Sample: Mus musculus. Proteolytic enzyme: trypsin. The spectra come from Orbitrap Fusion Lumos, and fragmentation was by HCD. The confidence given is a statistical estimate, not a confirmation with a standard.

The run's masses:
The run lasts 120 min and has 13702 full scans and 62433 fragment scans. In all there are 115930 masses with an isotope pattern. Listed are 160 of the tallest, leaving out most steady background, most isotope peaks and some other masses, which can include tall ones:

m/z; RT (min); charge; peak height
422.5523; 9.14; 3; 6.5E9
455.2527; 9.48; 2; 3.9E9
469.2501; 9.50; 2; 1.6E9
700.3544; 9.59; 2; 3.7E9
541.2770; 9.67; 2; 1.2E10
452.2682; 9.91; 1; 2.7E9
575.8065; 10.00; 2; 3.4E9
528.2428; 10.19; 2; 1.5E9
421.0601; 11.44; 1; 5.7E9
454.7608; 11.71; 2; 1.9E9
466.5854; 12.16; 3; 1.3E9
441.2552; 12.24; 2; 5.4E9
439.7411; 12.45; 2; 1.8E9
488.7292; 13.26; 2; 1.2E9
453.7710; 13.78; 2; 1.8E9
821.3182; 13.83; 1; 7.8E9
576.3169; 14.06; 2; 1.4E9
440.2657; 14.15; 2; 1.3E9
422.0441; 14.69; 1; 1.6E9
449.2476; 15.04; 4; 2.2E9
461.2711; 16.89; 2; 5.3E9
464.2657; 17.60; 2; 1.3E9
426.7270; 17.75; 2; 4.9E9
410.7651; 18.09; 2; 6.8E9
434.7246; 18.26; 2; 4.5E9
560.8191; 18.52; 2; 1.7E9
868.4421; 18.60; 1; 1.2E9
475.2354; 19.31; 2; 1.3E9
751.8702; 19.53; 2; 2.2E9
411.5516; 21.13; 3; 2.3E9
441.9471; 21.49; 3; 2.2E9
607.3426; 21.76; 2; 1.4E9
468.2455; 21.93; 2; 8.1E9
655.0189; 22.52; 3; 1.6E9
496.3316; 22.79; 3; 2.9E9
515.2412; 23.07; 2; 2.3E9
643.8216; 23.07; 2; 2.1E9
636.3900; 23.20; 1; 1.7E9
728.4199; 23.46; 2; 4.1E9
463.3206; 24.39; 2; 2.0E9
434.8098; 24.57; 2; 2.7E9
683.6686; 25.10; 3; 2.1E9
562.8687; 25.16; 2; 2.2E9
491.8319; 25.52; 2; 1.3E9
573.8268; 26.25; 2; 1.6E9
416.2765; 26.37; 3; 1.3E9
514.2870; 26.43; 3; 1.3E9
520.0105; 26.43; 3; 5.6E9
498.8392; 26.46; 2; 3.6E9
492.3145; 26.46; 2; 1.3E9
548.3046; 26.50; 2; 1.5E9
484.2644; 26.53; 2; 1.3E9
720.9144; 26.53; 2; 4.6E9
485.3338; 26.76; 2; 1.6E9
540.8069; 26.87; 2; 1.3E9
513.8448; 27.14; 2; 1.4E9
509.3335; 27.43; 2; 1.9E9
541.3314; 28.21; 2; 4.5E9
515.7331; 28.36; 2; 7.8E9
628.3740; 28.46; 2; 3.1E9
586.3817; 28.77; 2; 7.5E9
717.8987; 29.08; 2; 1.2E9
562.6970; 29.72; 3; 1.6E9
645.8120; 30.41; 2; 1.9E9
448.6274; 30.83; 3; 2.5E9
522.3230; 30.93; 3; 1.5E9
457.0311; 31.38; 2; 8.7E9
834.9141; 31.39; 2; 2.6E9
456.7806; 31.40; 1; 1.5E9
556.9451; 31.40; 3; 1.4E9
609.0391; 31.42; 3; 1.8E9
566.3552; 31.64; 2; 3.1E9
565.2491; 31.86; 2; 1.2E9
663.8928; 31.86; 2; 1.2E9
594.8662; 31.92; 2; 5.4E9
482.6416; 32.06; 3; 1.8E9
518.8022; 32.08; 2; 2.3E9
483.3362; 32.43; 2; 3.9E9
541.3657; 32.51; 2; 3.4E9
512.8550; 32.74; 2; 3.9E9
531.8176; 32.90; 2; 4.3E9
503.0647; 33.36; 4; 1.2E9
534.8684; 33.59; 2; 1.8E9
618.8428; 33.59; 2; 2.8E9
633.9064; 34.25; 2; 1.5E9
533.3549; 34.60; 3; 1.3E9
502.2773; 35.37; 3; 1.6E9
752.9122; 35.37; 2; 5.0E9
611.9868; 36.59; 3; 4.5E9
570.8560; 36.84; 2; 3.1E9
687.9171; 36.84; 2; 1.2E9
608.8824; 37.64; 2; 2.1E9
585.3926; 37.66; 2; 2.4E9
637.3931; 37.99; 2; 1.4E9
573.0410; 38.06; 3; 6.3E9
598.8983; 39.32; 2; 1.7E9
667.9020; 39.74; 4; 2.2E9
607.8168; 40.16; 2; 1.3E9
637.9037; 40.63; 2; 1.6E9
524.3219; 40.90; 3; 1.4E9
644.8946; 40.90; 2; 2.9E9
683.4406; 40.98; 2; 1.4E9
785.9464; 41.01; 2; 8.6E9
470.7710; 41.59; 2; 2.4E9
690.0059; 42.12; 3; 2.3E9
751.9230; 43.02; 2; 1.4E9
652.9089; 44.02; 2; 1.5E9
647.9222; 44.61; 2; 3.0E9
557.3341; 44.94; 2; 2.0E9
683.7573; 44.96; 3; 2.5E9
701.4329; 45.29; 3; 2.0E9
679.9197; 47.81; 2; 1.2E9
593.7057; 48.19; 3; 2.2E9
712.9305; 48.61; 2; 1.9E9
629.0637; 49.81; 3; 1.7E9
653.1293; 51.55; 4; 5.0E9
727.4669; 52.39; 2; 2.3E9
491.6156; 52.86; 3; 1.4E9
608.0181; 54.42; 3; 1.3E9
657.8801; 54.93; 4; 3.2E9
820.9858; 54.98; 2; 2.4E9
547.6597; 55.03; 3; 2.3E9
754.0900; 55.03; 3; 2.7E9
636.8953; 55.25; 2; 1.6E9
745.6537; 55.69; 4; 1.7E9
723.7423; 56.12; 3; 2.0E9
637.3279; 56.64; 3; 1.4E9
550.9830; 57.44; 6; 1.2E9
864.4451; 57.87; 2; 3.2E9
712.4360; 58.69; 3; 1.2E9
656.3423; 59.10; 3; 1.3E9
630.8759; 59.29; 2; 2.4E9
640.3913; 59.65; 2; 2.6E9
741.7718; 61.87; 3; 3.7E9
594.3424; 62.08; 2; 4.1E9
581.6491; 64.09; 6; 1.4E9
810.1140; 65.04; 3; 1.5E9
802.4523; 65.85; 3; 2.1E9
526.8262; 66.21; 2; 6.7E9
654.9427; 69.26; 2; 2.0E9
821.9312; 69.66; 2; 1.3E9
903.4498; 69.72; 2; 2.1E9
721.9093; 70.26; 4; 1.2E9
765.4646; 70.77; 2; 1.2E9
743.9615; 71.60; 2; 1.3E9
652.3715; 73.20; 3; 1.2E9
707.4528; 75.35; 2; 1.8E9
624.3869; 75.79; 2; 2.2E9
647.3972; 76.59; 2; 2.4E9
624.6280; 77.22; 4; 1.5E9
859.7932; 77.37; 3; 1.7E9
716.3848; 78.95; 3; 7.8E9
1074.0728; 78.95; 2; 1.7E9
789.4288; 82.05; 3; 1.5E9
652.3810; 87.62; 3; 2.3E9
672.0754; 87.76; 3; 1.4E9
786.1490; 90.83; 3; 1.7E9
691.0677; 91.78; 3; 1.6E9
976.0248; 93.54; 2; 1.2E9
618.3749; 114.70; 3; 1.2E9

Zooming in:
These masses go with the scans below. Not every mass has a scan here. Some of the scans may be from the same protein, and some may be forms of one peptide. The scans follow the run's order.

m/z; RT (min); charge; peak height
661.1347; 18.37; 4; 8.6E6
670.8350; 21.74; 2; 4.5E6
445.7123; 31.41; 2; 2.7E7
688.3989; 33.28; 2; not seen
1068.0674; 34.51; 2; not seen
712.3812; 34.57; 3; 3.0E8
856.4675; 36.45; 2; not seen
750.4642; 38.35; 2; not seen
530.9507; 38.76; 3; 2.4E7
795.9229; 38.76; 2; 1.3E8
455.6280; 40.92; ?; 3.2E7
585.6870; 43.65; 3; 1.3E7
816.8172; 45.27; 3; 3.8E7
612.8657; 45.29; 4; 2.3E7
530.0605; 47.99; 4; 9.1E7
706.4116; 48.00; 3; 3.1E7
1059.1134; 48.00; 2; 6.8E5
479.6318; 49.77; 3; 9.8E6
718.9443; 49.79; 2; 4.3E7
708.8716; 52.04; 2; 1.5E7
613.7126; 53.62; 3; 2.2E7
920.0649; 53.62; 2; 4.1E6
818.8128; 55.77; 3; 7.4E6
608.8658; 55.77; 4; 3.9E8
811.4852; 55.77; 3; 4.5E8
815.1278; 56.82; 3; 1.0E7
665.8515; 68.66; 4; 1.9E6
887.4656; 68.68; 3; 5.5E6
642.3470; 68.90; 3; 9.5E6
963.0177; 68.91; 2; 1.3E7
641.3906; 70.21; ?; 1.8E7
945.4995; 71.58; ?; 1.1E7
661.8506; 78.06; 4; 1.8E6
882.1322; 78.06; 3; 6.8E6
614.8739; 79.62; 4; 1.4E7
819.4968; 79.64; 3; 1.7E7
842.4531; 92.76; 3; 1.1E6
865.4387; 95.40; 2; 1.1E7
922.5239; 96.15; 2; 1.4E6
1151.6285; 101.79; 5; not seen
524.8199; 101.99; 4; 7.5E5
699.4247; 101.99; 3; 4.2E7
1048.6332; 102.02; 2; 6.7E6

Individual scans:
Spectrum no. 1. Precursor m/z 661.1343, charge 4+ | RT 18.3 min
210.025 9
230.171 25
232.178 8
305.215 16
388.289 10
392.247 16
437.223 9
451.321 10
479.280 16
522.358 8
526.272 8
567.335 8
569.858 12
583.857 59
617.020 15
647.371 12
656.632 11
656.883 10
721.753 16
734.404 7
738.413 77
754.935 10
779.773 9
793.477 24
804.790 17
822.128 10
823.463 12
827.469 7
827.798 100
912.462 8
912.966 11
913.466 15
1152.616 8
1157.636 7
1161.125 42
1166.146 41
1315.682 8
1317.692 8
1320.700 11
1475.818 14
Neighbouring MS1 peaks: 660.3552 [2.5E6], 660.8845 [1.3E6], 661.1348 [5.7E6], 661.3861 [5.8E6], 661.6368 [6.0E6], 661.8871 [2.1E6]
Matched peaks: y1 +K(+304.21) 451.32 | y2 +A 522.36 | y5 +PSS 793.48 | y8(2+) +PSR 567.34 | y12 1475.82 | y12(2+) 738.41 | y16(3+) 721.75 | b1 +(+304.21)-S 392.25 | b2 +S 479.28 | b4 +PA 647.37 | b5 +S 734.40 | b6(2+) +K(+304.21) 583.86 | b10(2+) 754.94 | b13(3+) +PSR 617.02 | prec-H2O(4+) 656.63 | prec-NH3(4+) 656.88 | tag ion 305.22
Sequence: (+304.21)-SSPASK(+304.21)PGSTPSRPSSAK(+304.21) (confidence 99%)
Source protein: Microtubule-associated protein RP/EB family member 2 (Mapre2, Q8R001)

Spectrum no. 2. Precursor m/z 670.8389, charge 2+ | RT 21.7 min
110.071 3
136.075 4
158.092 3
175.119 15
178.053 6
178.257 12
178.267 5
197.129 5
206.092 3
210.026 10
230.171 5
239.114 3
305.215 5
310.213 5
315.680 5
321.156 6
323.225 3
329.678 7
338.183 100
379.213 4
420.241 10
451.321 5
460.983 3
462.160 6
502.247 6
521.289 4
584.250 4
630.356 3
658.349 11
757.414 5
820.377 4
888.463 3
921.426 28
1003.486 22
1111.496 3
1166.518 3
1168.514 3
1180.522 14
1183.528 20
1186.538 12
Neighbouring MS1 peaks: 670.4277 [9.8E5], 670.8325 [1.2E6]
Matched peaks: y1 +R 175.12 | y2 +Y 338.18 | y4 +MD 584.25 | y6 +HV 820.38 | y7 +T 921.43 | b1 +(+304.21)-D 420.24 | b2 +T 521.29 | b3 +H 658.35 | b4 +V 757.41 | b4(2+) 379.21 | b5 +M 888.46 | b6 +D 1003.49 | b6(2+) 502.25 | y1-NH3 158.09 | y2-NH3 321.16 | a3 630.36 | int(TH) 239.11 | immonium H 110.07 | immonium Y 136.08 | tag ion 305.22
Sequence: (+304.21)-DTHVMDYR (confidence 90%)
Source protein: Proteasome activator complex subunit 2 (Psme2, P97372)

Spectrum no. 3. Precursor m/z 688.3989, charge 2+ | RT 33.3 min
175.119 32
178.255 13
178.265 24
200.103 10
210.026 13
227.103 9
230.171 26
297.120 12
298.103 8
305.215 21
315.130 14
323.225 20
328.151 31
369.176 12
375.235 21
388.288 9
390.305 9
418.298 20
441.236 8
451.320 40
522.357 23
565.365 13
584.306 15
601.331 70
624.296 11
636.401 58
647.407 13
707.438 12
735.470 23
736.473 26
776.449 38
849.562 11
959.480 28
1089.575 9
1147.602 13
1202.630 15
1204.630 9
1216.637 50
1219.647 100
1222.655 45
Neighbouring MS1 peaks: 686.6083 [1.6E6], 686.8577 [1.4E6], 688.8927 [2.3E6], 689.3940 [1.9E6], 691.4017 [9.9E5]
Matched peaks: y1 +K(+304.21) 451.32 | y2 +A 522.36 | y3 +N 636.40 | y4 +V 735.47 | b2 +QA 200.10 | b3 +D 315.13 | b3-H2O 297.12 | b3-NH3 298.10 | b6-NH3 624.30 | tag ion 305.22
Sequence: QADVNLVNAK(+304.21) (confidence 99%)
Source protein: D-3-phosphoglycerate dehydrogenase (Phgdh, Q61753)

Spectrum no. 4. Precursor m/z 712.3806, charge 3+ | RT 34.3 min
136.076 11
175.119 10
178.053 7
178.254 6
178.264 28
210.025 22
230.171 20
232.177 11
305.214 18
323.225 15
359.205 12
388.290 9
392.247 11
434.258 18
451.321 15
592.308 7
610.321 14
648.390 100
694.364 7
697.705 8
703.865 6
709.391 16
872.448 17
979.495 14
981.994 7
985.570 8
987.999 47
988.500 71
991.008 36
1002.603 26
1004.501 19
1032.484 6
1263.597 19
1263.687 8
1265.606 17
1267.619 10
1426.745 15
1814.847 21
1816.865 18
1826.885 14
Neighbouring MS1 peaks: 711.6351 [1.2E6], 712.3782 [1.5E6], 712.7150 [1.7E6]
Matched peaks: y1 +R 175.12 | y3 +PS 359.21 | y6 +PNK(+304.21) 1002.60 | y8 +C(+57.02)T 1263.69 | y9 +Y 1426.75 | b1 +(+304.21)-S 392.25 | b3 +MS 610.32 | b4 +V 709.39 | b5 +Y 872.45 | b6 +C(+57.02) 1032.48 | y6-NH3 985.57 | b3-H2O 592.31 | immonium Y 136.08 | tag ion 305.21
Sequence: (+304.21)-SMSVYC(+57.02)TPNK(+304.21)PSR (confidence 99%)
Source protein: Sarcoplasmic/endoplasmic reticulum calcium ATPase 2 (Atp2a2, O55143)

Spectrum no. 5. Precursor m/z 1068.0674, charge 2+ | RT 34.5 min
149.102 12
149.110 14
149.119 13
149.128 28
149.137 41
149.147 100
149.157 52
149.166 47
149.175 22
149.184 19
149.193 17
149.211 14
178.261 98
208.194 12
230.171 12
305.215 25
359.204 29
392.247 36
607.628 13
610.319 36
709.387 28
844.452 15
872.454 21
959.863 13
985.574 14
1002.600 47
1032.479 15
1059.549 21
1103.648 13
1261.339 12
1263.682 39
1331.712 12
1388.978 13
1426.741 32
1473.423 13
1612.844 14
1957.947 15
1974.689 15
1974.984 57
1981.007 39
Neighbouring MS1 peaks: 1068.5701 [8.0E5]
The same neutral mass as scan 4, at another charge and at about the same time. Recurring here: that scan's b3, b4, b5, b6, y3, y6, y8 and y9.
Matched peaks: y3 +PSR 359.20 | y6 +PNK(+304.21) 1002.60 | y7 +T 1103.65 | y8 +C(+57.02) 1263.68 | y9 +Y 1426.74 | y11 +SV 1612.84 | b1 +(+304.21)-S 392.25 | b3 +MS 610.32 | b4 +V 709.39 | b5 +Y 872.45 | b6 +C(+57.02) 1032.48 | y6-NH3 985.57 | a5 844.45 | prec-NH3(2+) 1059.55 | tag ion 305.22
Sequence: (+304.21)-SMSVYC(+57.02)TPNK(+304.21)PSR (confidence 99%)
Source protein: Sarcoplasmic/endoplasmic reticulum calcium ATPase 2 (Atp2a2, O55143)

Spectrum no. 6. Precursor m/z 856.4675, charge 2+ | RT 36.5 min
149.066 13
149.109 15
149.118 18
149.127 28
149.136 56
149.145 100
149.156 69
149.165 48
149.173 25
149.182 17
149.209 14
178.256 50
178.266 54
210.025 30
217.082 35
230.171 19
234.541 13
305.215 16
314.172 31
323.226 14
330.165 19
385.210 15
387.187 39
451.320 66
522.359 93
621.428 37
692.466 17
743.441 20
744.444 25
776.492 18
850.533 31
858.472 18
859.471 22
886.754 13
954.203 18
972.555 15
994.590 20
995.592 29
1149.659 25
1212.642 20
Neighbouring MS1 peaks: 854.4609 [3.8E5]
Matched peaks: y1 +K(+304.21) 451.32 | y2 +A 522.36 | y3 +V 621.43 | y4 +A 692.47 | y6 +GT 850.53 | y8 +GS 994.59 | y10 +AM(+15.99) 1212.64 | b2 +SE 217.08 | b3 +I 330.17 | b4 +G 387.19 | y5-NH3 776.49 | tag ion 305.22
Sequence: SEIGIAM(+15.99)GSGTAVAK(+304.21) (confidence 99%)
Source protein: Sarcoplasmic/endoplasmic reticulum calcium ATPase 2 (Atp2a2, O55143)

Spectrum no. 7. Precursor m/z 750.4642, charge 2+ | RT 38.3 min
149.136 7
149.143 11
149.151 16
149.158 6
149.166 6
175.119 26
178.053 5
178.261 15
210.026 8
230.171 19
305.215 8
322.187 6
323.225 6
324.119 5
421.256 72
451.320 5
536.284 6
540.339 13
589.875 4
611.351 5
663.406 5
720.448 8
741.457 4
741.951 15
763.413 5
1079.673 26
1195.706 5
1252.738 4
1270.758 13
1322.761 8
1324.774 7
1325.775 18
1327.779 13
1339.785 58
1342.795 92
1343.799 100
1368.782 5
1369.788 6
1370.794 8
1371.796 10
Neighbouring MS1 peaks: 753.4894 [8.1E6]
Matched peaks: y1 +R 175.12 | y2 +F 322.19 | y3 +V 421.26 | y4 +D 536.28 | y6 +QV 763.41 | b4 1079.67 | b4(2+) 540.34 | b5(2+) +V 589.88 | b6(2+) +F 663.41 | prec-H2O(2+) 741.46 | prec-NH3(2+) 741.95 | tag ion 305.22
Sequence: (+304.21)-K(+304.21)QVDVFR (confidence 95%)
Source protein: Proteasome activator complex subunit 2 (Psme2, P97372)

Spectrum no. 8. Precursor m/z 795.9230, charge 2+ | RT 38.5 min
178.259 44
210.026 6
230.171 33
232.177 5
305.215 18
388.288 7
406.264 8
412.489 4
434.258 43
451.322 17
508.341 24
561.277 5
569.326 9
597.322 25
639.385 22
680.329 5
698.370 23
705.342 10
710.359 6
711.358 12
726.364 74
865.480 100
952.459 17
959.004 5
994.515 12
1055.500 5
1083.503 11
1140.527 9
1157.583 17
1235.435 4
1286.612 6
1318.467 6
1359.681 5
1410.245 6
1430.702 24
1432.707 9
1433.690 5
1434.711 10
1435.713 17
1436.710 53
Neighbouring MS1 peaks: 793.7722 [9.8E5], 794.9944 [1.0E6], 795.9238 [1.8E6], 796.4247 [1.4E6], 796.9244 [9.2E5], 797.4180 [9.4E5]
Matched peaks: y1 +K(+304.21) 451.32 | y2 +G 508.34 | y3 +M 639.39 | y5 +PE 865.48 | y6 +E 994.52 | y7 +Y 1157.58 | b1 +(+304.21)-E 434.26 | b2 +Y 597.32 | b3 +E 726.36 | b5 +PE 952.46 | b6 +M 1083.50 | b7 +G 1140.53 | a1 406.26 | a2 569.33 | a3 698.37 | a6 1055.50 | tag ion 305.22
Sequence: (+304.21)-EYEPEMGK(+304.21) (confidence 99%)
Source protein: Sarcoplasmic/endoplasmic reticulum calcium ATPase 2 (Atp2a2, O55143) (or a close relative)

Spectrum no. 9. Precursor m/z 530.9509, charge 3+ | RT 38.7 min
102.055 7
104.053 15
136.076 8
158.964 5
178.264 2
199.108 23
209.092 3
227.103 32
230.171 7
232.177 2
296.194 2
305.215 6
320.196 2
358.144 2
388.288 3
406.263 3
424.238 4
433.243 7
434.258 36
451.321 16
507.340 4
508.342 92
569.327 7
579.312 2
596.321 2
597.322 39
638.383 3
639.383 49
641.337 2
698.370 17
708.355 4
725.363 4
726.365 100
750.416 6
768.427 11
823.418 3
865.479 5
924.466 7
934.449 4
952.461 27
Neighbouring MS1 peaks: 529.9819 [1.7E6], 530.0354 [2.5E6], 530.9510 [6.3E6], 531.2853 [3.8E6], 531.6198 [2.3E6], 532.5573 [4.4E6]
Same neutral mass as scan 8, at another charge and at about the same time. Shared peaks include that scan's b1, b2, b3, b5, y1, y2, y3 and y5.
Matched peaks: y1 +K(+304.21) 451.32 | y2 +G 508.34 | y3 +M 639.38 | y3(2+) 320.20 | y4 +E 768.43 | y5 +P 865.48 | y5(2+) 433.24 | b1 +(+304.21)-E 434.26 | b2 +Y 597.32 | b3 +E 726.37 | b4 +P 823.42 | b5 +E 952.46 | y4-H2O 750.42 | y5-H2O(2+) 424.24 | b2-H2O 579.31 | b3-H2O 708.36 | b5-H2O 934.45 | a1 406.26 | a2 569.33 | a3 698.37 | a5 924.47 | int(EP-CO) 199.11 | int(EP-H2O) 209.09 | int(EP) 227.10 | int(PEM) 358.14 | immonium E 102.06 | immonium M 104.05 | immonium Y 136.08 | tag ion 305.22
Sequence: (+304.21)-EYEPEMGK(+304.21) (confidence 99%)
Source protein: Sarcoplasmic/endoplasmic reticulum calcium ATPase 2 (Atp2a2, O55143) (or a close relative)

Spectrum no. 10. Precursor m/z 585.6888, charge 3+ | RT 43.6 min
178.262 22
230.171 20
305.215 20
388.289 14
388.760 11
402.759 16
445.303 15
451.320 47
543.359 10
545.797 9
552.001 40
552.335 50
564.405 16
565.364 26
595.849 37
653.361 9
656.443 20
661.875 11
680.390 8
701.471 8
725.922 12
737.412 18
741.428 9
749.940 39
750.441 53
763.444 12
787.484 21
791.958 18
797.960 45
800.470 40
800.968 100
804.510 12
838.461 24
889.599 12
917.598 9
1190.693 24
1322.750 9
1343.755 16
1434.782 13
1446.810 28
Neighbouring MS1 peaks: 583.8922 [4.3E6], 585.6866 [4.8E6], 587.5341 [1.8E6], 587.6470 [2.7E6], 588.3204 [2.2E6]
Matched peaks: y1 +K(+304.21) 451.32 | y2 +N 565.36 | y3 +D 680.39 | y4 +G 737.41 | y5 +T 838.46 | b4 804.51 | b4(2+) 402.76 | b5 +I 917.60 | b8 +TGD 1190.69 | b8(2+) 595.85 | b2-NH3 543.36 | b3-NH3 656.44 | b4-NH3 787.48 | a5 889.60 | tag ion 305.22
Sequence: (+304.21)-RVIMITGDNK(+304.21) (confidence 99%)
Source protein: Sarcoplasmic/endoplasmic reticulum calcium ATPase 2 (Atp2a2, O55143) (or a close relative)

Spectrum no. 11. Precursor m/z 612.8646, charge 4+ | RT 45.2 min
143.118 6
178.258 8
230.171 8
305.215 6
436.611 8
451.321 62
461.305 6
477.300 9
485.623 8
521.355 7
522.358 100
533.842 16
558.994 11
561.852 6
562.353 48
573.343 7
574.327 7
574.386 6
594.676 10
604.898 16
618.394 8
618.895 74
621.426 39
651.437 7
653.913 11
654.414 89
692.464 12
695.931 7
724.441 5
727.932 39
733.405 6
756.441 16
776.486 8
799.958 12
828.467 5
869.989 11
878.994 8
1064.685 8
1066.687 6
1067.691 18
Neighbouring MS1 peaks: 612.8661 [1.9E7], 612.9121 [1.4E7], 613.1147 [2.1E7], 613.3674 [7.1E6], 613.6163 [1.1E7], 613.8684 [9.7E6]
Relative to scan 6, this peptide measures about 736.51 Da heavier. The peaks in common include that scan's y1, y2, y3 and y4. Shifted by that mass: that scan's b3 to 1066.69 (b4 here).
Matched peaks: y1 +K(+304.21) 451.32 | y2 +A 522.36 | y3 +V 621.43 | y4 +A 692.46 | b3(2+) +(+304.21)-K(+304.21)SE 477.30 | b4 +I 1066.69 | b4(2+) 533.84 | b5(2+) +G 562.35 | b6(2+) +I 618.90 | b7(2+) +A 654.41 | b8(2+) +M(+15.99) 727.93 | b9(2+) +G 756.44 | b10(2+) +S 799.96 | b11(2+) +G 828.47 | b12(2+) +T 878.99 | y5-NH3 776.49 | b12-H2O(2+) 869.99 | tag ion 305.22
Sequence: (+304.21)-K(+304.21)SEIGIAM(+15.99)GSGTAVAK(+304.21) (confidence 99%)
Source protein: Sarcoplasmic/endoplasmic reticulum calcium ATPase 2 (Atp2a2, O55143)

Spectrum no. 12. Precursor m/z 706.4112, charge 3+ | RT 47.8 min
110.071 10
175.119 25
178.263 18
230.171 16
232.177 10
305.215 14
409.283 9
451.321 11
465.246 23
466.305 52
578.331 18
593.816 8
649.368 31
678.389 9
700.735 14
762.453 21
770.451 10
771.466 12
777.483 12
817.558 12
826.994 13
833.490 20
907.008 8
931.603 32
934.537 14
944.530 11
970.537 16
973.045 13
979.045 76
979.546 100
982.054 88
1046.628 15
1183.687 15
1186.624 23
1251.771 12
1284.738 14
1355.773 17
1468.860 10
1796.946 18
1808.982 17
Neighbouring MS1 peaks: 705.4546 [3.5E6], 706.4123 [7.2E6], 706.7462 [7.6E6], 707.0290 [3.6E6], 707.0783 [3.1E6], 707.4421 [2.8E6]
Matched peaks: y1 +R 175.12 | y4 +PLK(+304.21) 817.56 | y4(2+) 409.28 | y5 +N 931.60 | y5(2+) 466.31 | y6 +D 1046.63 | y7 +H 1183.69 | y8 +T 1284.74 | y9 +A 1355.77 | y9(2+) 678.39 | y10 +L 1468.86 | y11(2+) +A 770.45 | y12(2+) +L 826.99 | b1 +(+304.21)-C(+57.02) 465.25 | b2 +L 578.33 | b3 +A 649.37 | b4 +L 762.45 | b5 +A 833.49 | b6 +T 934.54 | b8 +HD 1186.62 | b8(2+) 593.82 | prec-NH3(3+) 700.74 | immonium H 110.07 | tag ion 305.22
Sequence: (+304.21)-C(+57.02)LALATHDNPLK(+304.21)R (confidence 99%)
Source protein: Sarcoplasmic/endoplasmic reticulum calcium ATPase 2 (Atp2a2, O55143)

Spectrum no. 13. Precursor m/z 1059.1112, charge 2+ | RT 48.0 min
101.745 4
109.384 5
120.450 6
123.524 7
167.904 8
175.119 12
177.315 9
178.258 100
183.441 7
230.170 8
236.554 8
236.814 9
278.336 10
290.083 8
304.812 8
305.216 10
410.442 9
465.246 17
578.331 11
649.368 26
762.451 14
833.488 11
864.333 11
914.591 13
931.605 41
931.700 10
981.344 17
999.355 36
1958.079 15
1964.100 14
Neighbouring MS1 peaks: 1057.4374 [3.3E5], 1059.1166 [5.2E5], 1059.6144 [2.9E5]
Same neutral mass as scan 12, in a different charge state and at about the same time. Recurring here: scan 12's b1, b2, b3, b4, b5, y1 and y5.
Matched peaks: y1 +R 175.12 | y5 931.61 | b1 +(+304.21)-C(+57.02) 465.25 | b2 +L 578.33 | b3 +A 649.37 | b4 +L 762.45 | b5 +A 833.49 | tag ion 305.22
Sequence: (+304.21)-C(+57.02)LALATHDNPLK(+304.21)R (confidence 99%)
Source protein: Sarcoplasmic/endoplasmic reticulum calcium ATPase 2 (Atp2a2, O55143)

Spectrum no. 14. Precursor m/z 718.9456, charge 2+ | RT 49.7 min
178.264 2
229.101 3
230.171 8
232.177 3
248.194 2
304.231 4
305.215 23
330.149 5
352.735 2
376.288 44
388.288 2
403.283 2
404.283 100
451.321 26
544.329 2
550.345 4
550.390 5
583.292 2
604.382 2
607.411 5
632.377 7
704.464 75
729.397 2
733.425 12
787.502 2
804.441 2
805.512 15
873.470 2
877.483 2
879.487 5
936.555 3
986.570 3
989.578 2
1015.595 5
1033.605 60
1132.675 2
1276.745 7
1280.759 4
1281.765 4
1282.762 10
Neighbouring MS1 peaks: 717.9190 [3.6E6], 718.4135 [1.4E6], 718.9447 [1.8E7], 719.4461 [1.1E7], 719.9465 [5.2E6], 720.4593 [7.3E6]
Matched peaks: y1 +K(+304.21) 451.32 | y2 +V 550.39 | y3 +G 607.41 | y4 +P 704.46 | y4(2+) 352.74 | y5 +T 805.51 | y6 +M 936.56 | y7 +P 1033.61 | b1 +(+304.21)-V 404.28 | b3 +PM 632.38 | b4 +T 733.43 | b7 +PGV 986.57 | y5-H2O 787.50 | y7-H2O 1015.60 | a1 376.29 | a3 604.38 | int(PM) 229.10 | int(PMT) 330.15 | int(PMTPGV) 583.29 | tag ion 305.22
Sequence: (+304.21)-VPMTPGVK(+304.21) (confidence 99%)
Source protein: Sarcoplasmic/endoplasmic reticulum calcium ATPase 2 (Atp2a2, O55143)

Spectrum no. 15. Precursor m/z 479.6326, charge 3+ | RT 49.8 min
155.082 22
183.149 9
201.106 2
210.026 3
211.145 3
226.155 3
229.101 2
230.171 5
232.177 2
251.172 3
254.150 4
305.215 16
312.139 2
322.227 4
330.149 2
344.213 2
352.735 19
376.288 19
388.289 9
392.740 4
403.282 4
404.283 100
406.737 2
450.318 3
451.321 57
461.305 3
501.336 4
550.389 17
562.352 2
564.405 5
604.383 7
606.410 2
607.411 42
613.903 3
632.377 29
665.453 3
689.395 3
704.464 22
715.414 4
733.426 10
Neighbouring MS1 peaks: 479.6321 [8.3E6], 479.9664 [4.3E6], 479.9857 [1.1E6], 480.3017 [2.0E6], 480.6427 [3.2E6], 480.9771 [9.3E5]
Same neutral mass as scan 14, at another charge and at about the same time. Shared peaks include scan 14's b1, b3, b4, y1, y2, y3, y4 and y4(2+).
Matched peaks: y1 +K(+304.21) 451.32 | y2 +V 550.39 | y3 +G 607.41 | y4 +P 704.46 | y4(2+) 352.74 | b1 +(+304.21)-V 404.28 | b2 +P 501.34 | b3 +M 632.38 | b4 +T 733.43 | b4-H2O 715.41 | a1 376.29 | a3 604.38 | int(PG) 155.08 | int(PM-CO) 201.11 | int(PM) 229.10 | int(PGV) 254.15 | int(PMT-H2O) 312.14 | int(PMT) 330.15 | tag ion 305.22
Sequence: (+304.21)-VPMTPGVK(+304.21) (confidence 99%)
Source protein: Sarcoplasmic/endoplasmic reticulum calcium ATPase 2 (Atp2a2, O55143)

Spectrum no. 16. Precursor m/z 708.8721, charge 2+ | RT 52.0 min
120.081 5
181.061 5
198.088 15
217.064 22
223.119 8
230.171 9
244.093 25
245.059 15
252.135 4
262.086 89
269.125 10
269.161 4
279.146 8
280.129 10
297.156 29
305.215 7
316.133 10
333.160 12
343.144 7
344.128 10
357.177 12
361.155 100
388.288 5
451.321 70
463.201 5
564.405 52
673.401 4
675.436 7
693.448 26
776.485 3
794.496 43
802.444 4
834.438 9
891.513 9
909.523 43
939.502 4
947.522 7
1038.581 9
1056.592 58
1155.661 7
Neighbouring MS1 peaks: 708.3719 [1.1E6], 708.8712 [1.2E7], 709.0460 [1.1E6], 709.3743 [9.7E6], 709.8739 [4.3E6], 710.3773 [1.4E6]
Matched peaks: y1 +K(+304.21) 451.32 | y2 +L 564.41 | y3 +E 693.45 | y4 +T 794.50 | y5 +D 909.52 | y6 +F 1056.59 | y7 +V 1155.66 | b2 +M(+15.99)N 262.09 | b3 +V 361.16 | y3-H2O 675.44 | y4-H2O 776.49 | y5-H2O 891.51 | y6-H2O 1038.58 | b2-CH4SO 198.09 | b2-NH3 245.06 | b3-CH4SO 297.16 | b3-H2O 343.14 | b3-NH3 344.13 | a3 333.16 | immonium F 120.08 | tag ion 305.22
Sequence: M(+15.99)NVFDTELK(+304.21) (confidence 99%)
Source protein: Sarcoplasmic/endoplasmic reticulum calcium ATPase 2 (Atp2a2, O55143)

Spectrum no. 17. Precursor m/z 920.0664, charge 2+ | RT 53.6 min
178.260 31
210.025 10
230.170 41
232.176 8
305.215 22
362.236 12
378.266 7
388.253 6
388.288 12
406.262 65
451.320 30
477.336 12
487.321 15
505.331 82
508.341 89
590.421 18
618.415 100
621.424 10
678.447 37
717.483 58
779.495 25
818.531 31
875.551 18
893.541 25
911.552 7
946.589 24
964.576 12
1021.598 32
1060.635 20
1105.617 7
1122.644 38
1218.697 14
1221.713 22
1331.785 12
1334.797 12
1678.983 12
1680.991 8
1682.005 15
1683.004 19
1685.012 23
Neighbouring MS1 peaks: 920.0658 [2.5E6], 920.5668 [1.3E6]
Matched peaks: y1 +K(+304.21) 451.32 | y2 +G 508.34 | y3 +I 621.42 | y4 +G 678.45 | y5 +T 779.50 | y6 +N 893.54 | y7 +A 964.58 | y8 +G 1021.60 | y9 +T 1122.64 | y10 +V 1221.71 | y11 +I 1334.80 | b1 +(+304.21)-T 406.26 | b2 +V 505.33 | b3 +I 618.42 | b4 +V 717.48 | b5 +T 818.53 | b6 +G 875.55 | b7 +A 946.59 | b8 +N 1060.64 | b10 +TG 1218.70 | b11 +I 1331.79 | y9-NH3 1105.62 | b2-H2O 487.32 | a1 378.27 | a2 477.34 | a3 590.42 | prec-NH3(2+) 911.55 | tag ion 305.22
Sequence: (+304.21)-TVIVTGANTGIGK(+304.21) (confidence 99%)
Source protein: Retinol dehydrogenase 13 (Rdh13, Q8CEE7)

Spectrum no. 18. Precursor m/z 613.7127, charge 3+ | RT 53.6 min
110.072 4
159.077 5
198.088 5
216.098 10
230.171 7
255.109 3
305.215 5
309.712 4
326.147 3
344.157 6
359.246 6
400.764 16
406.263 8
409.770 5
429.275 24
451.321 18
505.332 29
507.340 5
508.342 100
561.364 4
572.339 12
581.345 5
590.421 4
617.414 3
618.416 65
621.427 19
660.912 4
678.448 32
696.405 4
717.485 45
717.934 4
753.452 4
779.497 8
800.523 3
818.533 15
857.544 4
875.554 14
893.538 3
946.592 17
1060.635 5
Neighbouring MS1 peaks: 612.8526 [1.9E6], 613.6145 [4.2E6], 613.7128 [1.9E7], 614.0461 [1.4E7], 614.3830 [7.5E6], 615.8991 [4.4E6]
The same neutral mass as scan 17, at another charge and at about the same time. Recurring here: scan 17's b7, b8, y1, y2, y3, y4, y5 and y6.
Matched peaks: y1 +K(+304.21) 451.32 | y2 +G 508.34 | y3 +I 621.43 | y4 +G 678.45 | y5 +T 779.50 | y6 +N 893.54 | b1 +(+304.21)-T 406.26 | b2 +V 505.33 | b3 +I 618.42 | b4 +V 717.49 | b5 +T 818.53 | b6 +G 875.55 | b7 +A 946.59 | b8 +N 1060.64 | b5-H2O 800.52 | b6-H2O 857.54 | a3 590.42 | int(TG) 159.08 | int(NT-H2O) 198.09 | int(NT) 216.10 | int(TGAN) 344.16 | tag ion 305.22
Sequence: (+304.21)-TVIVTGANTGIGK(+304.21) (confidence 99%)
Source protein: Retinol dehydrogenase 13 (Rdh13, Q8CEE7)

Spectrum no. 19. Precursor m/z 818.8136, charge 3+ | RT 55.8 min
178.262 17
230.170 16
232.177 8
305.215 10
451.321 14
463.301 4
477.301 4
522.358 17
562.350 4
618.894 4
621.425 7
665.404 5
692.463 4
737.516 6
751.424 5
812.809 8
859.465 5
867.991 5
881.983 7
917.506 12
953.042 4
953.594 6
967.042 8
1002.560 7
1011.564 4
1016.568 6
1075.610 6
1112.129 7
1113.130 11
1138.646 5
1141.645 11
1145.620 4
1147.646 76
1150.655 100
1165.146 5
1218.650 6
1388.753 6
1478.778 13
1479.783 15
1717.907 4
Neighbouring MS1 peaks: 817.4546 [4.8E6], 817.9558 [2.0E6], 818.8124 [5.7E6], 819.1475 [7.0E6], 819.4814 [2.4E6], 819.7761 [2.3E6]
Matched peaks: no assignments
Sequence: no reliable match

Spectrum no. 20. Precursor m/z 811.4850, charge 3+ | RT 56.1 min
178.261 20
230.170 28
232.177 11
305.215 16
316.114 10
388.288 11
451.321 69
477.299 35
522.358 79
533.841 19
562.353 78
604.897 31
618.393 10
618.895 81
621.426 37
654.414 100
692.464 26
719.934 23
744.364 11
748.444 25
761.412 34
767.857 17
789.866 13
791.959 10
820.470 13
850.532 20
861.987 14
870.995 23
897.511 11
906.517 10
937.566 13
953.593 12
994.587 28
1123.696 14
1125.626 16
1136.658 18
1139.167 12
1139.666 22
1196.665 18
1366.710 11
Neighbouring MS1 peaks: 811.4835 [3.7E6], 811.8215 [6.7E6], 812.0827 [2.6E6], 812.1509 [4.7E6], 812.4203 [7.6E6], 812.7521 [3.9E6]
Against scan 11, the neutral mass is about 16.00 Da lighter. The peaks in common include that scan's b4(2+), b5(2+), b6(2+), b7(2+), y1, y2, y3 and y4. Shifted by that mass, divided by the ion's charge: that scan's b8(2+) to 719.93, b9(2+) to 748.44, b10(2+) to 791.96, b11(2+) to 820.47, b12(2+) to 871.00.
Matched peaks: y1 +K(+304.21) 451.32 | y2 +A 522.36 | y3 +V 621.43 | y4 +A 692.46 | y6 +GT 850.53 | y7 +S 937.57 | y8 +G 994.59 | y9 +M 1125.63 | y10 +A 1196.67 | b3 +(+304.21)-K(+304.21)SE 953.59 | b3(2+) 477.30 | b4(2+) +I 533.84 | b5 +G 1123.70 | b5(2+) 562.35 | b6(2+) +I 618.90 | b7(2+) +A 654.41 | b8(2+) +M 719.93 | b9(2+) +G 748.44 | b10(2+) +S 791.96 | b11(2+) +G 820.47 | b12(2+) +T 871.00 | b13(2+) +A 906.52 | b12-H2O(2+) 861.99 | b13-H2O(2+) 897.51 | tag ion 305.22
Sequence: (+304.21)-K(+304.21)SEIGIAMGSGTAVAK(+304.21) (confidence 99%)
Source protein: Sarcoplasmic/endoplasmic reticulum calcium ATPase 2 (Atp2a2, O55143)

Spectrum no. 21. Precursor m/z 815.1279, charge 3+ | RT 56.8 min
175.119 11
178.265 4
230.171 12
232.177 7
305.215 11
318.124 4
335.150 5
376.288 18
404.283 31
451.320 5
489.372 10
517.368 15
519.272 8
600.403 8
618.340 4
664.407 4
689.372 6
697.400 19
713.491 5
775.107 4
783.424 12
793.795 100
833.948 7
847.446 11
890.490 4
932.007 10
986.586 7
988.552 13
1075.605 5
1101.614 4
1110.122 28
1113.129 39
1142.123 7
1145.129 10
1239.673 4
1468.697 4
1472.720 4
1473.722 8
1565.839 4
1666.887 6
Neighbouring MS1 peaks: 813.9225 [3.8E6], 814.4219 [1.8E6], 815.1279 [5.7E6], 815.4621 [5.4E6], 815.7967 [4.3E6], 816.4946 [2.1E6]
Matched peaks: y1 +R 175.12 | y2 +C(+57.02) 335.15 | y4 +AI 519.27 | y5 +V 618.34 | y6 +A 689.37 | y8 +GT 847.45 | y10(2+) +NK(+304.21) 697.40 | y12 +GD 1565.84 | y12(2+) 783.42 | y13 +T 1666.89 | y13(2+) 833.95 | y14(2+) +I 890.49 | b1 +(+304.21)-V 404.28 | b2 +I 517.37 | b3 +M(+15.99) 664.41 | y2-NH3 318.12 | b3-CH4SO 600.40 | b4-CH4SO 713.49 | b7-CH4SO 986.59 | a1 376.29 | a2 489.37 | prec-CH4SO(3+) 793.80 | tag ion 305.22
Sequence: (+304.21)-VIM(+15.99)ITGDNK(+304.21)GTAVAIC(+57.02)R (confidence 99%)
Source protein: Sarcoplasmic/endoplasmic reticulum calcium ATPase 2 (Atp2a2, O55143)

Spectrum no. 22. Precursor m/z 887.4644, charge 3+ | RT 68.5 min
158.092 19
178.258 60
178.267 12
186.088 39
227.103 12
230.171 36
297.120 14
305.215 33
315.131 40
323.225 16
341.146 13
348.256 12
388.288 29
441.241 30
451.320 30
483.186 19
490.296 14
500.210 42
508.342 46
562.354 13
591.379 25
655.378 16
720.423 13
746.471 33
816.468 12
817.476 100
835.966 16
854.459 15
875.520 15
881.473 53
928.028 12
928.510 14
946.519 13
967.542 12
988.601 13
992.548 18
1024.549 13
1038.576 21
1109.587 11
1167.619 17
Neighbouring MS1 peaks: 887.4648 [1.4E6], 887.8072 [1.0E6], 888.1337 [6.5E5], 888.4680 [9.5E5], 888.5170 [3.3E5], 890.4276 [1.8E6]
Matched peaks: y1 +K(+304.21) 451.32 | y2 +G 508.34 | y3 +M(+15.99) 655.38 | y5 +PE 881.47 | y5(2+) 441.24 | y12(2+) 1024.55 | b2 +NA 186.09 | b3 +E 315.13 | b5 +NA 500.21 | y3-CH4SO 591.38 | y4-CH4SO 720.42 | y5-CH4SO 817.48 | y6-CH4SO 946.52 | y7-CH4SO 1109.59 | y12-CH4SO(2+) 992.55 | b3-H2O 297.12 | b5-NH3 483.19 | a2 158.09 | int(EALK(+304.21)) 746.47 | int(K(+304.21)EYE) 854.46 | tag ion 305.22
Sequence: NAENAIEALK(+304.21)EYEPEM(+15.99)GK(+304.21) (confidence 90%)
Source protein: Sarcoplasmic/endoplasmic reticulum calcium ATPase 2 (Atp2a2, O55143) (or a close relative)

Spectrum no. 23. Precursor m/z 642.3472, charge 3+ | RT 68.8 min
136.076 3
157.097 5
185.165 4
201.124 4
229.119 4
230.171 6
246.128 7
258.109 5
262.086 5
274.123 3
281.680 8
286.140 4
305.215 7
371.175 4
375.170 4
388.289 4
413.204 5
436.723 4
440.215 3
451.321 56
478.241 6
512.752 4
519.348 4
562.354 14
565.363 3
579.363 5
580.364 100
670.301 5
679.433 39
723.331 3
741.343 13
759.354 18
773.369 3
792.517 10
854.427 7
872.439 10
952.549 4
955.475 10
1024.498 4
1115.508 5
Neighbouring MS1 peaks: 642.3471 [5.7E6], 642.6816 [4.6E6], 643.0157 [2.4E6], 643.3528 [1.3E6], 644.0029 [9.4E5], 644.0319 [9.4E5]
Matched peaks: y1 +K(+304.21) 451.32 | y2 +E 580.36 | y3 +V 679.43 | y4 +L 792.52 | y5 +C(+57.02) 952.55 | b2 +VG 157.10 | b3 +E 286.14 | b8 759.35 | b9 +L 872.44 | y2-H2O 562.35 | y2-H2O(2+) 281.68 | b5-H2O 440.22 | b7-H2O 670.30 | b8-H2O 741.34 | b9-H2O 854.43 | b10-H2O 955.48 | b11-H2O 1115.51 | int(VE-CO) 201.12 | int(VE) 229.12 | int(C(+57.02)L-CO) 246.13 | int(GEA) 258.11 | int(TC(+57.02)) 262.09 | int(C(+57.02)L) 274.12 | int(LTC(+57.02)) 375.17 | tag ion 305.22
Sequence: VGEATETALTC(+57.02)LVEK(+304.21) (confidence 99%)
Source protein: Sarcoplasmic/endoplasmic reticulum calcium ATPase 2 (Atp2a2, O55143) (or a close relative)

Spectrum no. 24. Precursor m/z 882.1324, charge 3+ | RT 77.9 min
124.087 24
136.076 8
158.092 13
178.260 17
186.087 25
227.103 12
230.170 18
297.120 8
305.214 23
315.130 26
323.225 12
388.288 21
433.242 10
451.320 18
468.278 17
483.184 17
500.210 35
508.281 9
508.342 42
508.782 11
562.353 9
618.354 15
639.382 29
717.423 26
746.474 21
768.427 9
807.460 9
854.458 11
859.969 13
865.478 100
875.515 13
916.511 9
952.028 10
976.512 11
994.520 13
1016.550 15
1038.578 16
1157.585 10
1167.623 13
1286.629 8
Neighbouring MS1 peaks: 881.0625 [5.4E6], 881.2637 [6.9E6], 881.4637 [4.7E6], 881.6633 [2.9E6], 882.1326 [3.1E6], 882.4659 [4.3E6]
Against scan 22, this peptide measures about 16.00 Da lighter. The peaks in common include scan 22's b2, b3, b5, y1 and y2. Moved by the same mass, divided by the ion's charge: scan 22's y3 to 639.38, y5 to 865.48, y5(2+) to 433.24, y12(2+) to 1016.55.
Matched peaks: y1 +K(+304.21) 451.32 | y2 +G 508.34 | y3 +M 639.38 | y4 +E 768.43 | y5 +P 865.48 | y5(2+) 433.24 | y6 +E 994.52 | y7 +Y 1157.59 | y8 +E 1286.63 | y9(2+) +K(+304.21) 859.97 | y10(2+) +L 916.51 | y11(2+) +A 952.03 | y12(2+) +E 1016.55 | b2 +NA 186.09 | b3 +E 315.13 | b5 +NA 500.21 | y6-H2O 976.51 | b3-H2O 297.12 | b5-NH3 483.18 | a2 158.09 | int(EP) 227.10 | int(K(+304.21)E) 562.35 | int(EALK(+304.21)) 746.47 | int(K(+304.21)EYE) 854.46 | immonium Y 136.08 | tag ion 305.21
Sequence: NAENAIEALK(+304.21)EYEPEMGK(+304.21) (confidence 99%)
Source protein: Sarcoplasmic/endoplasmic reticulum calcium ATPase 2 (Atp2a2, O55143) (or a close relative)

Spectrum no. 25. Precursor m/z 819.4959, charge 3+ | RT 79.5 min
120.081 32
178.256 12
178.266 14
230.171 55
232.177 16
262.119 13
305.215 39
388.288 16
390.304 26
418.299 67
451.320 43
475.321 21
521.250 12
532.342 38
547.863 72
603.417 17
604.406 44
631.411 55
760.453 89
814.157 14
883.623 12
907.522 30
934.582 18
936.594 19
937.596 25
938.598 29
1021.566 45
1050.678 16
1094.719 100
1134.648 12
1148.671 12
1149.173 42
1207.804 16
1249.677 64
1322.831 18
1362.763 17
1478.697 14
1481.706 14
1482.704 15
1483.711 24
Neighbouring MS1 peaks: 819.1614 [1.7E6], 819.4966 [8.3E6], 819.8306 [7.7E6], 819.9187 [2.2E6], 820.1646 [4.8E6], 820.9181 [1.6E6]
Matched peaks: y1 +K(+304.21) 451.32 | y2 +K(+304.21) 883.62 | y4 +PN 1094.72 | y4(2+) 547.86 | y5 +L 1207.80 | y5(2+) 604.41 | y6 +D 1322.83 | b1 +(+304.21)-L 418.30 | b2 +G 475.32 | b3 +G 532.34 | b4 +V 631.41 | b5 +E 760.45 | b6 +F 907.52 | b7 +N 1021.57 | b8 +I 1134.65 | b9 +D 1249.68 | b10 +L 1362.76 | a1 390.30 | a4 603.42 | int(FN) 262.12 | immonium F 120.08 | tag ion 305.22
Sequence: (+304.21)-LGGVEFNIDLPNK(+304.21)K(+304.21) (confidence 99%)
Source protein: Copper transport protein ATOX1 (Atox1, O08997)

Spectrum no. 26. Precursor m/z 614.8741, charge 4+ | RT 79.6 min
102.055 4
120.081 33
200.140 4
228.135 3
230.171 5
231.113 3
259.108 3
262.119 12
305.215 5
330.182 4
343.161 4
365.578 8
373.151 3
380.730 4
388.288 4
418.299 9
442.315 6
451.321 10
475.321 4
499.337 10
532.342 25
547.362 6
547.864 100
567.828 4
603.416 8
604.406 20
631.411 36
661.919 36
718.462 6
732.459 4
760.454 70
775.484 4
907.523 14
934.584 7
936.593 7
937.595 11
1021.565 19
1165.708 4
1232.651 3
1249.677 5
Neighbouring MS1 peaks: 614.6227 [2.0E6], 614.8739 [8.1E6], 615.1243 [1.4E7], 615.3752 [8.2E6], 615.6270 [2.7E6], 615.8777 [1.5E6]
Same neutral mass as scan 25, in a different charge state and at about the same time. The peaks in common include that scan's b4, b5, b6, b7, b9, y1, y4(2+) and y5(2+).
Matched peaks: y1 +K(+304.21) 451.32 | y2(2+) +K(+304.21) 442.32 | y3(2+) +N 499.34 | y4(2+) +P 547.86 | y4(3+) 365.58 | y5(2+) +L 604.41 | y6(2+) +D 661.92 | y7(2+) +I 718.46 | y8(2+) +N 775.48 | b1 +(+304.21)-L 418.30 | b2 +G 475.32 | b3 +G 532.34 | b4 +V 631.41 | b5 +E 760.45 | b6 +F 907.52 | b7 +N 1021.57 | b9 +ID 1249.68 | b9-NH3 1232.65 | a4 603.42 | a5 732.46 | int(NI-CO) 200.14 | int(NI) 228.14 | int(FN) 262.12 | int(NID) 343.16 | immonium E 102.06 | immonium F 120.08 | tag ion 305.22
Sequence: (+304.21)-LGGVEFNIDLPNK(+304.21)K(+304.21) (confidence 99%)
Source protein: Copper transport protein ATOX1 (Atox1, O08997)

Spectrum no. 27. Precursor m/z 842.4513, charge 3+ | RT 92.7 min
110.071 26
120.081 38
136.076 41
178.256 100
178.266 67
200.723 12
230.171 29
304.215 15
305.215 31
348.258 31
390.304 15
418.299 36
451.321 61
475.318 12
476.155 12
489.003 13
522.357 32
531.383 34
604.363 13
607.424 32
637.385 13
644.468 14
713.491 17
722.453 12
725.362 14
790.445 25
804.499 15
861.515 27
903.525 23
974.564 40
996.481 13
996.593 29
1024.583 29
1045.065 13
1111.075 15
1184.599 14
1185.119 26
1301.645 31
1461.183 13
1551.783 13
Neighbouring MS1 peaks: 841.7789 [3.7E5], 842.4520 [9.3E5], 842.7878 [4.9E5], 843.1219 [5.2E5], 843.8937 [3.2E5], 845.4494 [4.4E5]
Matched peaks: y2 +K(+304.21)R 607.42 | y2(2+) 304.22 | y3 +D 722.45 | y7 1301.65 | y9 +HI 1551.78 | b2 +(+304.21)-GL 475.32 | b3 +E 604.36 | b4 +W 790.45 | b5 +L 903.53 | b6 +A 974.56 | immonium H 110.07 | immonium Y 136.08 | tag ion 305.22
Sequence: (+304.21)-GLEWLAHIYWDDDK(+304.21)R (confidence 95%)
Source protein: Immunoglobulin heavy variable V8-12 (Ighv8-12, A0A0G2JDE1)

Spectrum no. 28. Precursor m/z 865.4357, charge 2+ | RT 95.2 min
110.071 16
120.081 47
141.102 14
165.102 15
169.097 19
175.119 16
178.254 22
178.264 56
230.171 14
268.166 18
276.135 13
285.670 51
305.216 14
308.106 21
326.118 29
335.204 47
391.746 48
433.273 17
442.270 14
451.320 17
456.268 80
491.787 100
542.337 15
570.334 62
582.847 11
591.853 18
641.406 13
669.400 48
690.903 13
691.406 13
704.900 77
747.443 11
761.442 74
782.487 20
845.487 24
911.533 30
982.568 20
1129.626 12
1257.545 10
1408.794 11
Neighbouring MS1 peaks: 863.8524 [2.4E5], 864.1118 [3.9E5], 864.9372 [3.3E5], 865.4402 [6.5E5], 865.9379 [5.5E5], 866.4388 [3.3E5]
Matched peaks: y2 +C(+57.02)F 326.12 | b1 +(+304.21)-Q 433.27 | b2 +H 570.33 | b3 +V 669.40 | b4 +L 782.49 | b5 +E 911.53 | b5(2+) 456.27 | b6 +A 982.57 | b6(2+) 491.79 | b7 +F 1129.63 | y2-H2O 308.11 | a2 542.34 | a3 641.41 | int(FQ) 276.14 | immonium H 110.07 | immonium F 120.08 | tag ion 305.22
Sequence: (+304.21)-QHVLEAFQFC(+57.02)F (confidence 90%)
Source protein: D-3-phosphoglycerate dehydrogenase (Phgdh, Q61753)

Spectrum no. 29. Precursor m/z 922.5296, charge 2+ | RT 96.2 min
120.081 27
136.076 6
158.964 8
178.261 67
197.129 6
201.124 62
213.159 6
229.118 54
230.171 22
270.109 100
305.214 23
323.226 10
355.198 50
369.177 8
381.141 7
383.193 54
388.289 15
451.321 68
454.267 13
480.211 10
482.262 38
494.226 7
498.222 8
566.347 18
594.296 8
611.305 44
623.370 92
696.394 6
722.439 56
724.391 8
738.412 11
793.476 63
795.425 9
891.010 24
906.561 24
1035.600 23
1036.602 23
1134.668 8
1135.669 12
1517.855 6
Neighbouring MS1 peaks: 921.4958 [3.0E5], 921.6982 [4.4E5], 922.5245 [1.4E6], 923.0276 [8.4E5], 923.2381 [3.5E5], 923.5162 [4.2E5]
Matched peaks: y1 +K(+304.21) 451.32 | y2 +D 566.35 | y3 +G 623.37 | y4 +V 722.44 | y5 +A 793.48 | y6 +I 906.56 | y7 +E 1035.60 | y8 +V 1134.67 | b2 +DI 229.12 | b5 +VPG 482.26 | a2 201.12 | a5 454.27 | int(VP) 197.13 | int(IV) 213.16 | int(PGD) 270.11 | int(VPGD) 369.18 | int(PGDI) 383.19 | int(PGDIVE) 611.31 | tag ion 305.21 | y7 isotope 1036.60
Sequence: DIVPGDIVEIAVGDK(+304.21) (confidence 90%)
Source protein: Sarcoplasmic/endoplasmic reticulum calcium ATPase 2 (Atp2a2, O55143)

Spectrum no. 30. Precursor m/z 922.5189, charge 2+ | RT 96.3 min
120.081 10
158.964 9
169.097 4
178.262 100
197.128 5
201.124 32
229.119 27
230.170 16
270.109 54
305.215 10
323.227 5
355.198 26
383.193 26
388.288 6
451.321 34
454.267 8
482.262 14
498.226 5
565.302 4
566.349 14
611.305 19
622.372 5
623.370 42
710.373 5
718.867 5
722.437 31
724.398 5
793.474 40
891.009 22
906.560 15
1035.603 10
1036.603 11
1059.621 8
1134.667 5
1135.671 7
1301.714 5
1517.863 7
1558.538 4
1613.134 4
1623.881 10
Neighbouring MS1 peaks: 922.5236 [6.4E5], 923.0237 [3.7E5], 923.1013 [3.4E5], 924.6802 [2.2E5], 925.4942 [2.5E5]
The same precursor as scan 29 and at about the same time. Recurring here: that scan's y1, y2, y3, y4, y5, y6, y7 and y8.
Matched peaks: y1 +K(+304.21) 451.32 | y2 +D 566.35 | y3 +G 623.37 | y4 +V 722.44 | y5 +A 793.47 | y6 +I 906.56 | y7 +E 1035.60 | y8 +V 1134.67 | b2 +DI 229.12 | b5 +VPG 482.26 | b7 +DI 710.37 | a2 201.12 | a5 454.27 | int(VP) 197.13 | int(PGD) 270.11 | int(PGDI) 383.19 | int(PGDIVE) 611.31 | tag ion 305.22 | y7 isotope 1036.60 | y8 isotope 1135.67
Sequence: DIVPGDIVEIAVGDK(+304.21) (confidence 99%)
Source protein: Sarcoplasmic/endoplasmic reticulum calcium ATPase 2 (Atp2a2, O55143)

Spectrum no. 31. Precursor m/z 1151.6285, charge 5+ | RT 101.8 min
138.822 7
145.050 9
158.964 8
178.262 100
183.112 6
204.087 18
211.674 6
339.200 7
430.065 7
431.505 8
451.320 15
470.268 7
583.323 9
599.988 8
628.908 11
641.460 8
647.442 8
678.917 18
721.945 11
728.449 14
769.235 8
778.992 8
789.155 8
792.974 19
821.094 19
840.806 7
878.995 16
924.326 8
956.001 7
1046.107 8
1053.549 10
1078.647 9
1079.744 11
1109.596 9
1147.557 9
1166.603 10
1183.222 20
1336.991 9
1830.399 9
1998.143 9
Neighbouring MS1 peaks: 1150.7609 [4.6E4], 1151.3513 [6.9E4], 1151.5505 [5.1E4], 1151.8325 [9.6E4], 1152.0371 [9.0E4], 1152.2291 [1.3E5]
Matched peaks: y1 +K(+304.21) 451.32 | y3 +PV 647.44 | y4 +K(+304.21) 1079.74 | y13(2+) 1183.22 | y13(3+) 789.16 | b2 +(+304.21)-MF 583.32 | b6(2+) 678.92 | b7(2+) +V 728.45 | b8(2+) +E 792.97 | b10(2+) +GD 879.00 | b14(2+) 1109.60 | b15(2+) +N 1166.60 | int(APIG) 339.20
Sequence: (+304.21)-MFILDK(+304.21)VEGDTC(+57.02)SLNEFSITGSTYAPIGEVQK(+304.21)DDK(+304.21)PVK(+304.21) via the M+1 peak (confidence 50%); (+304.21)-MFILDK(+304.21)VEGDTC(+57.02)SLN(+0.98)EFSITGSTYAPIGEVQK(+304.21)DDK(+304.21)PVK(+304.21) (confidence 35%)
Deamidation and a 13C precursor both add about 1 Da.
Source protein: Sarcoplasmic/endoplasmic reticulum calcium ATPase 2 (Atp2a2, O55143)

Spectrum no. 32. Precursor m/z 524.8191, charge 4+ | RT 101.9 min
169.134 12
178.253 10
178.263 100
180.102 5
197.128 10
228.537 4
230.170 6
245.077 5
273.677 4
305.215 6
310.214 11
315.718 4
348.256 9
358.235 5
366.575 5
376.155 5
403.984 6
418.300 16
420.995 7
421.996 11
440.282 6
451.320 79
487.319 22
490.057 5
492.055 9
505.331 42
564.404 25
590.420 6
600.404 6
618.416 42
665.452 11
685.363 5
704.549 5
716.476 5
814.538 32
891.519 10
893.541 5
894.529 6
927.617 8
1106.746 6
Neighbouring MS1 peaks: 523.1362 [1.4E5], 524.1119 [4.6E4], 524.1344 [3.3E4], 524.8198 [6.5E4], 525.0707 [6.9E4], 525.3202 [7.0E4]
Matched peaks: y1 +K(+304.21) 451.32 | y2 +L 564.40 | y3 +T 665.45 | b1 +(+304.21)-I 418.30 | b2 +S 505.33 | b3 +L 618.42 | b5 +PV 814.54 | b6 +I 927.62 | y5-H2O 891.52 | b2-H2O 487.32 | b3-H2O 600.40 | a3 590.42 | int(PV-CO) 169.13 | int(PV) 197.13 | int(DE) 245.08 | int(LPV) 310.21 | int(LM(+15.99)D) 376.16 | int(PVILM(+15.99)D) 685.36 | tag ion 305.22
Sequence: (+304.21)-ISLPVILM(+15.99)DETLK(+304.21) (confidence 99%)
Source protein: Sarcoplasmic/endoplasmic reticulum calcium ATPase 2 (Atp2a2, O55143)

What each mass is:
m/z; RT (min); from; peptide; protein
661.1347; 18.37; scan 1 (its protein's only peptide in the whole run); (+304.21)-SSPASK(+304.21)PGSTPSRPSSAK(+304.21); Mapre2 (rests on one peptide)
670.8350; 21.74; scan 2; (+304.21)-DTHVMDYR; Psme2
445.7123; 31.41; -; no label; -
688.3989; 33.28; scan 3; QADVNLVNAK(+304.21); Phgdh
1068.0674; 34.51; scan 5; (+304.21)-SMSVYC(+57.02)TPNK(+304.21)PSR; Atp2a2
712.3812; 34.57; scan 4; (+304.21)-SMSVYC(+57.02)TPNK(+304.21)PSR; Atp2a2
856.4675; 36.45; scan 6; SEIGIAM(+15.99)GSGTAVAK(+304.21); Atp2a2
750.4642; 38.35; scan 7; (+304.21)-K(+304.21)QVDVFR; Psme2
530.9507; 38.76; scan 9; (+304.21)-EYEPEMGK(+304.21); Atp2a2 (or a close relative)
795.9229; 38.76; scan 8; (+304.21)-EYEPEMGK(+304.21); Atp2a2 (or a close relative)
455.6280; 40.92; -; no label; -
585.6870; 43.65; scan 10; (+304.21)-RVIMITGDNK(+304.21); Atp2a2 (or a close relative)
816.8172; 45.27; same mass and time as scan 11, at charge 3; (+304.21)-K(+304.21)SEIGIAM(+15.99)GSGTAVAK(+304.21); Atp2a2
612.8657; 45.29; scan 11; (+304.21)-K(+304.21)SEIGIAM(+15.99)GSGTAVAK(+304.21); Atp2a2
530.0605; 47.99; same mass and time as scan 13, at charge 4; (+304.21)-C(+57.02)LALATHDNPLK(+304.21)R; Atp2a2
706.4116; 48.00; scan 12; (+304.21)-C(+57.02)LALATHDNPLK(+304.21)R; Atp2a2
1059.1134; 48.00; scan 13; (+304.21)-C(+57.02)LALATHDNPLK(+304.21)R; Atp2a2
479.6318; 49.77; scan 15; (+304.21)-VPMTPGVK(+304.21); Atp2a2
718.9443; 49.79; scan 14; (+304.21)-VPMTPGVK(+304.21); Atp2a2
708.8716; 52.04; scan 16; M(+15.99)NVFDTELK(+304.21); Atp2a2
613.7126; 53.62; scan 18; (+304.21)-TVIVTGANTGIGK(+304.21); Rdh13
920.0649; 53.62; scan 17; (+304.21)-TVIVTGANTGIGK(+304.21); Rdh13
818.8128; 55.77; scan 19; no label; -
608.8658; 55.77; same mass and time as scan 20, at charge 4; (+304.21)-K(+304.21)SEIGIAMGSGTAVAK(+304.21); Atp2a2
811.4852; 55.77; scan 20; (+304.21)-K(+304.21)SEIGIAMGSGTAVAK(+304.21); Atp2a2
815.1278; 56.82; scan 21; (+304.21)-VIM(+15.99)ITGDNK(+304.21)GTAVAIC(+57.02)R; Atp2a2
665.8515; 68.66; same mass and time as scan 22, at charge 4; NAENAIEALK(+304.21)EYEPEM(+15.99)GK(+304.21); Atp2a2 (or a close relative)
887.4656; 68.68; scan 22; NAENAIEALK(+304.21)EYEPEM(+15.99)GK(+304.21); Atp2a2 (or a close relative)
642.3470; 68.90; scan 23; VGEATETALTC(+57.02)LVEK(+304.21); Atp2a2 (or a close relative)
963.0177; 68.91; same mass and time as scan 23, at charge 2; VGEATETALTC(+57.02)LVEK(+304.21); Atp2a2 (or a close relative)
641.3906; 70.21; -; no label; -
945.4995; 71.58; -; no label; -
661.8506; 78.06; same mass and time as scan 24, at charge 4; NAENAIEALK(+304.21)EYEPEMGK(+304.21); Atp2a2 (or a close relative)
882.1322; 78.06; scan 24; NAENAIEALK(+304.21)EYEPEMGK(+304.21); Atp2a2 (or a close relative)
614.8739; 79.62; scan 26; (+304.21)-LGGVEFNIDLPNK(+304.21)K(+304.21); Atox1
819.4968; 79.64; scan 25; (+304.21)-LGGVEFNIDLPNK(+304.21)K(+304.21); Atox1
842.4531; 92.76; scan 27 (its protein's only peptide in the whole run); (+304.21)-GLEWLAHIYWDDDK(+304.21)R; Ighv8-12 (rests on one peptide)
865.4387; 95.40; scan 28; (+304.21)-QHVLEAFQFC(+57.02)F; Phgdh
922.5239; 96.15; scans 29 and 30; DIVPGDIVEIAVGDK(+304.21); Atp2a2
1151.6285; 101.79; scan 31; (+304.21)-MFILDK(+304.21)VEGDTC(+57.02)SLNEFSITGSTYAPIGEVQK(+304.21)DDK(+304.21)PVK(+304.21) via the M+1 peak (uncertain); Atp2a2
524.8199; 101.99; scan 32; (+304.21)-ISLPVILM(+15.99)DETLK(+304.21); Atp2a2
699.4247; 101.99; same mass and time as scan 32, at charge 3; (+304.21)-ISLPVILM(+15.99)DETLK(+304.21); Atp2a2
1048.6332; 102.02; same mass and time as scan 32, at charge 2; (+304.21)-ISLPVILM(+15.99)DETLK(+304.21); Atp2a2

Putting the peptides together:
- Scans 2 and 7: 2 peptides of Proteasome activator complex subunit 2 (Psme2, P97372). These scans cover residues 15-21 and 181-188 of its 239 residues.
- Scans 3 and 28: 2 peptides of D-3-phosphoglycerate dehydrogenase (Phgdh, Q61753). These scans cover residues 385-394 and 523-533 of its 533 residues.
- Scans 4, 5, 6, 8, 9, 10, 11, 12, 13, 14, 15, 16, 20, 21, 22, 23, 24, 29, 30, 31 and 32: 14 peptides of Sarcoplasmic/endoplasmic reticulum calcium ATPase 2 (Atp2a2, O55143). These scans cover residues 111-128, 144-158, 366-403, 437-460, 493-505, 534-541, 560-572, 619-636, 712-727 and 972-984 of its 1044 residues. 4 of the peptides could also come from a close relative.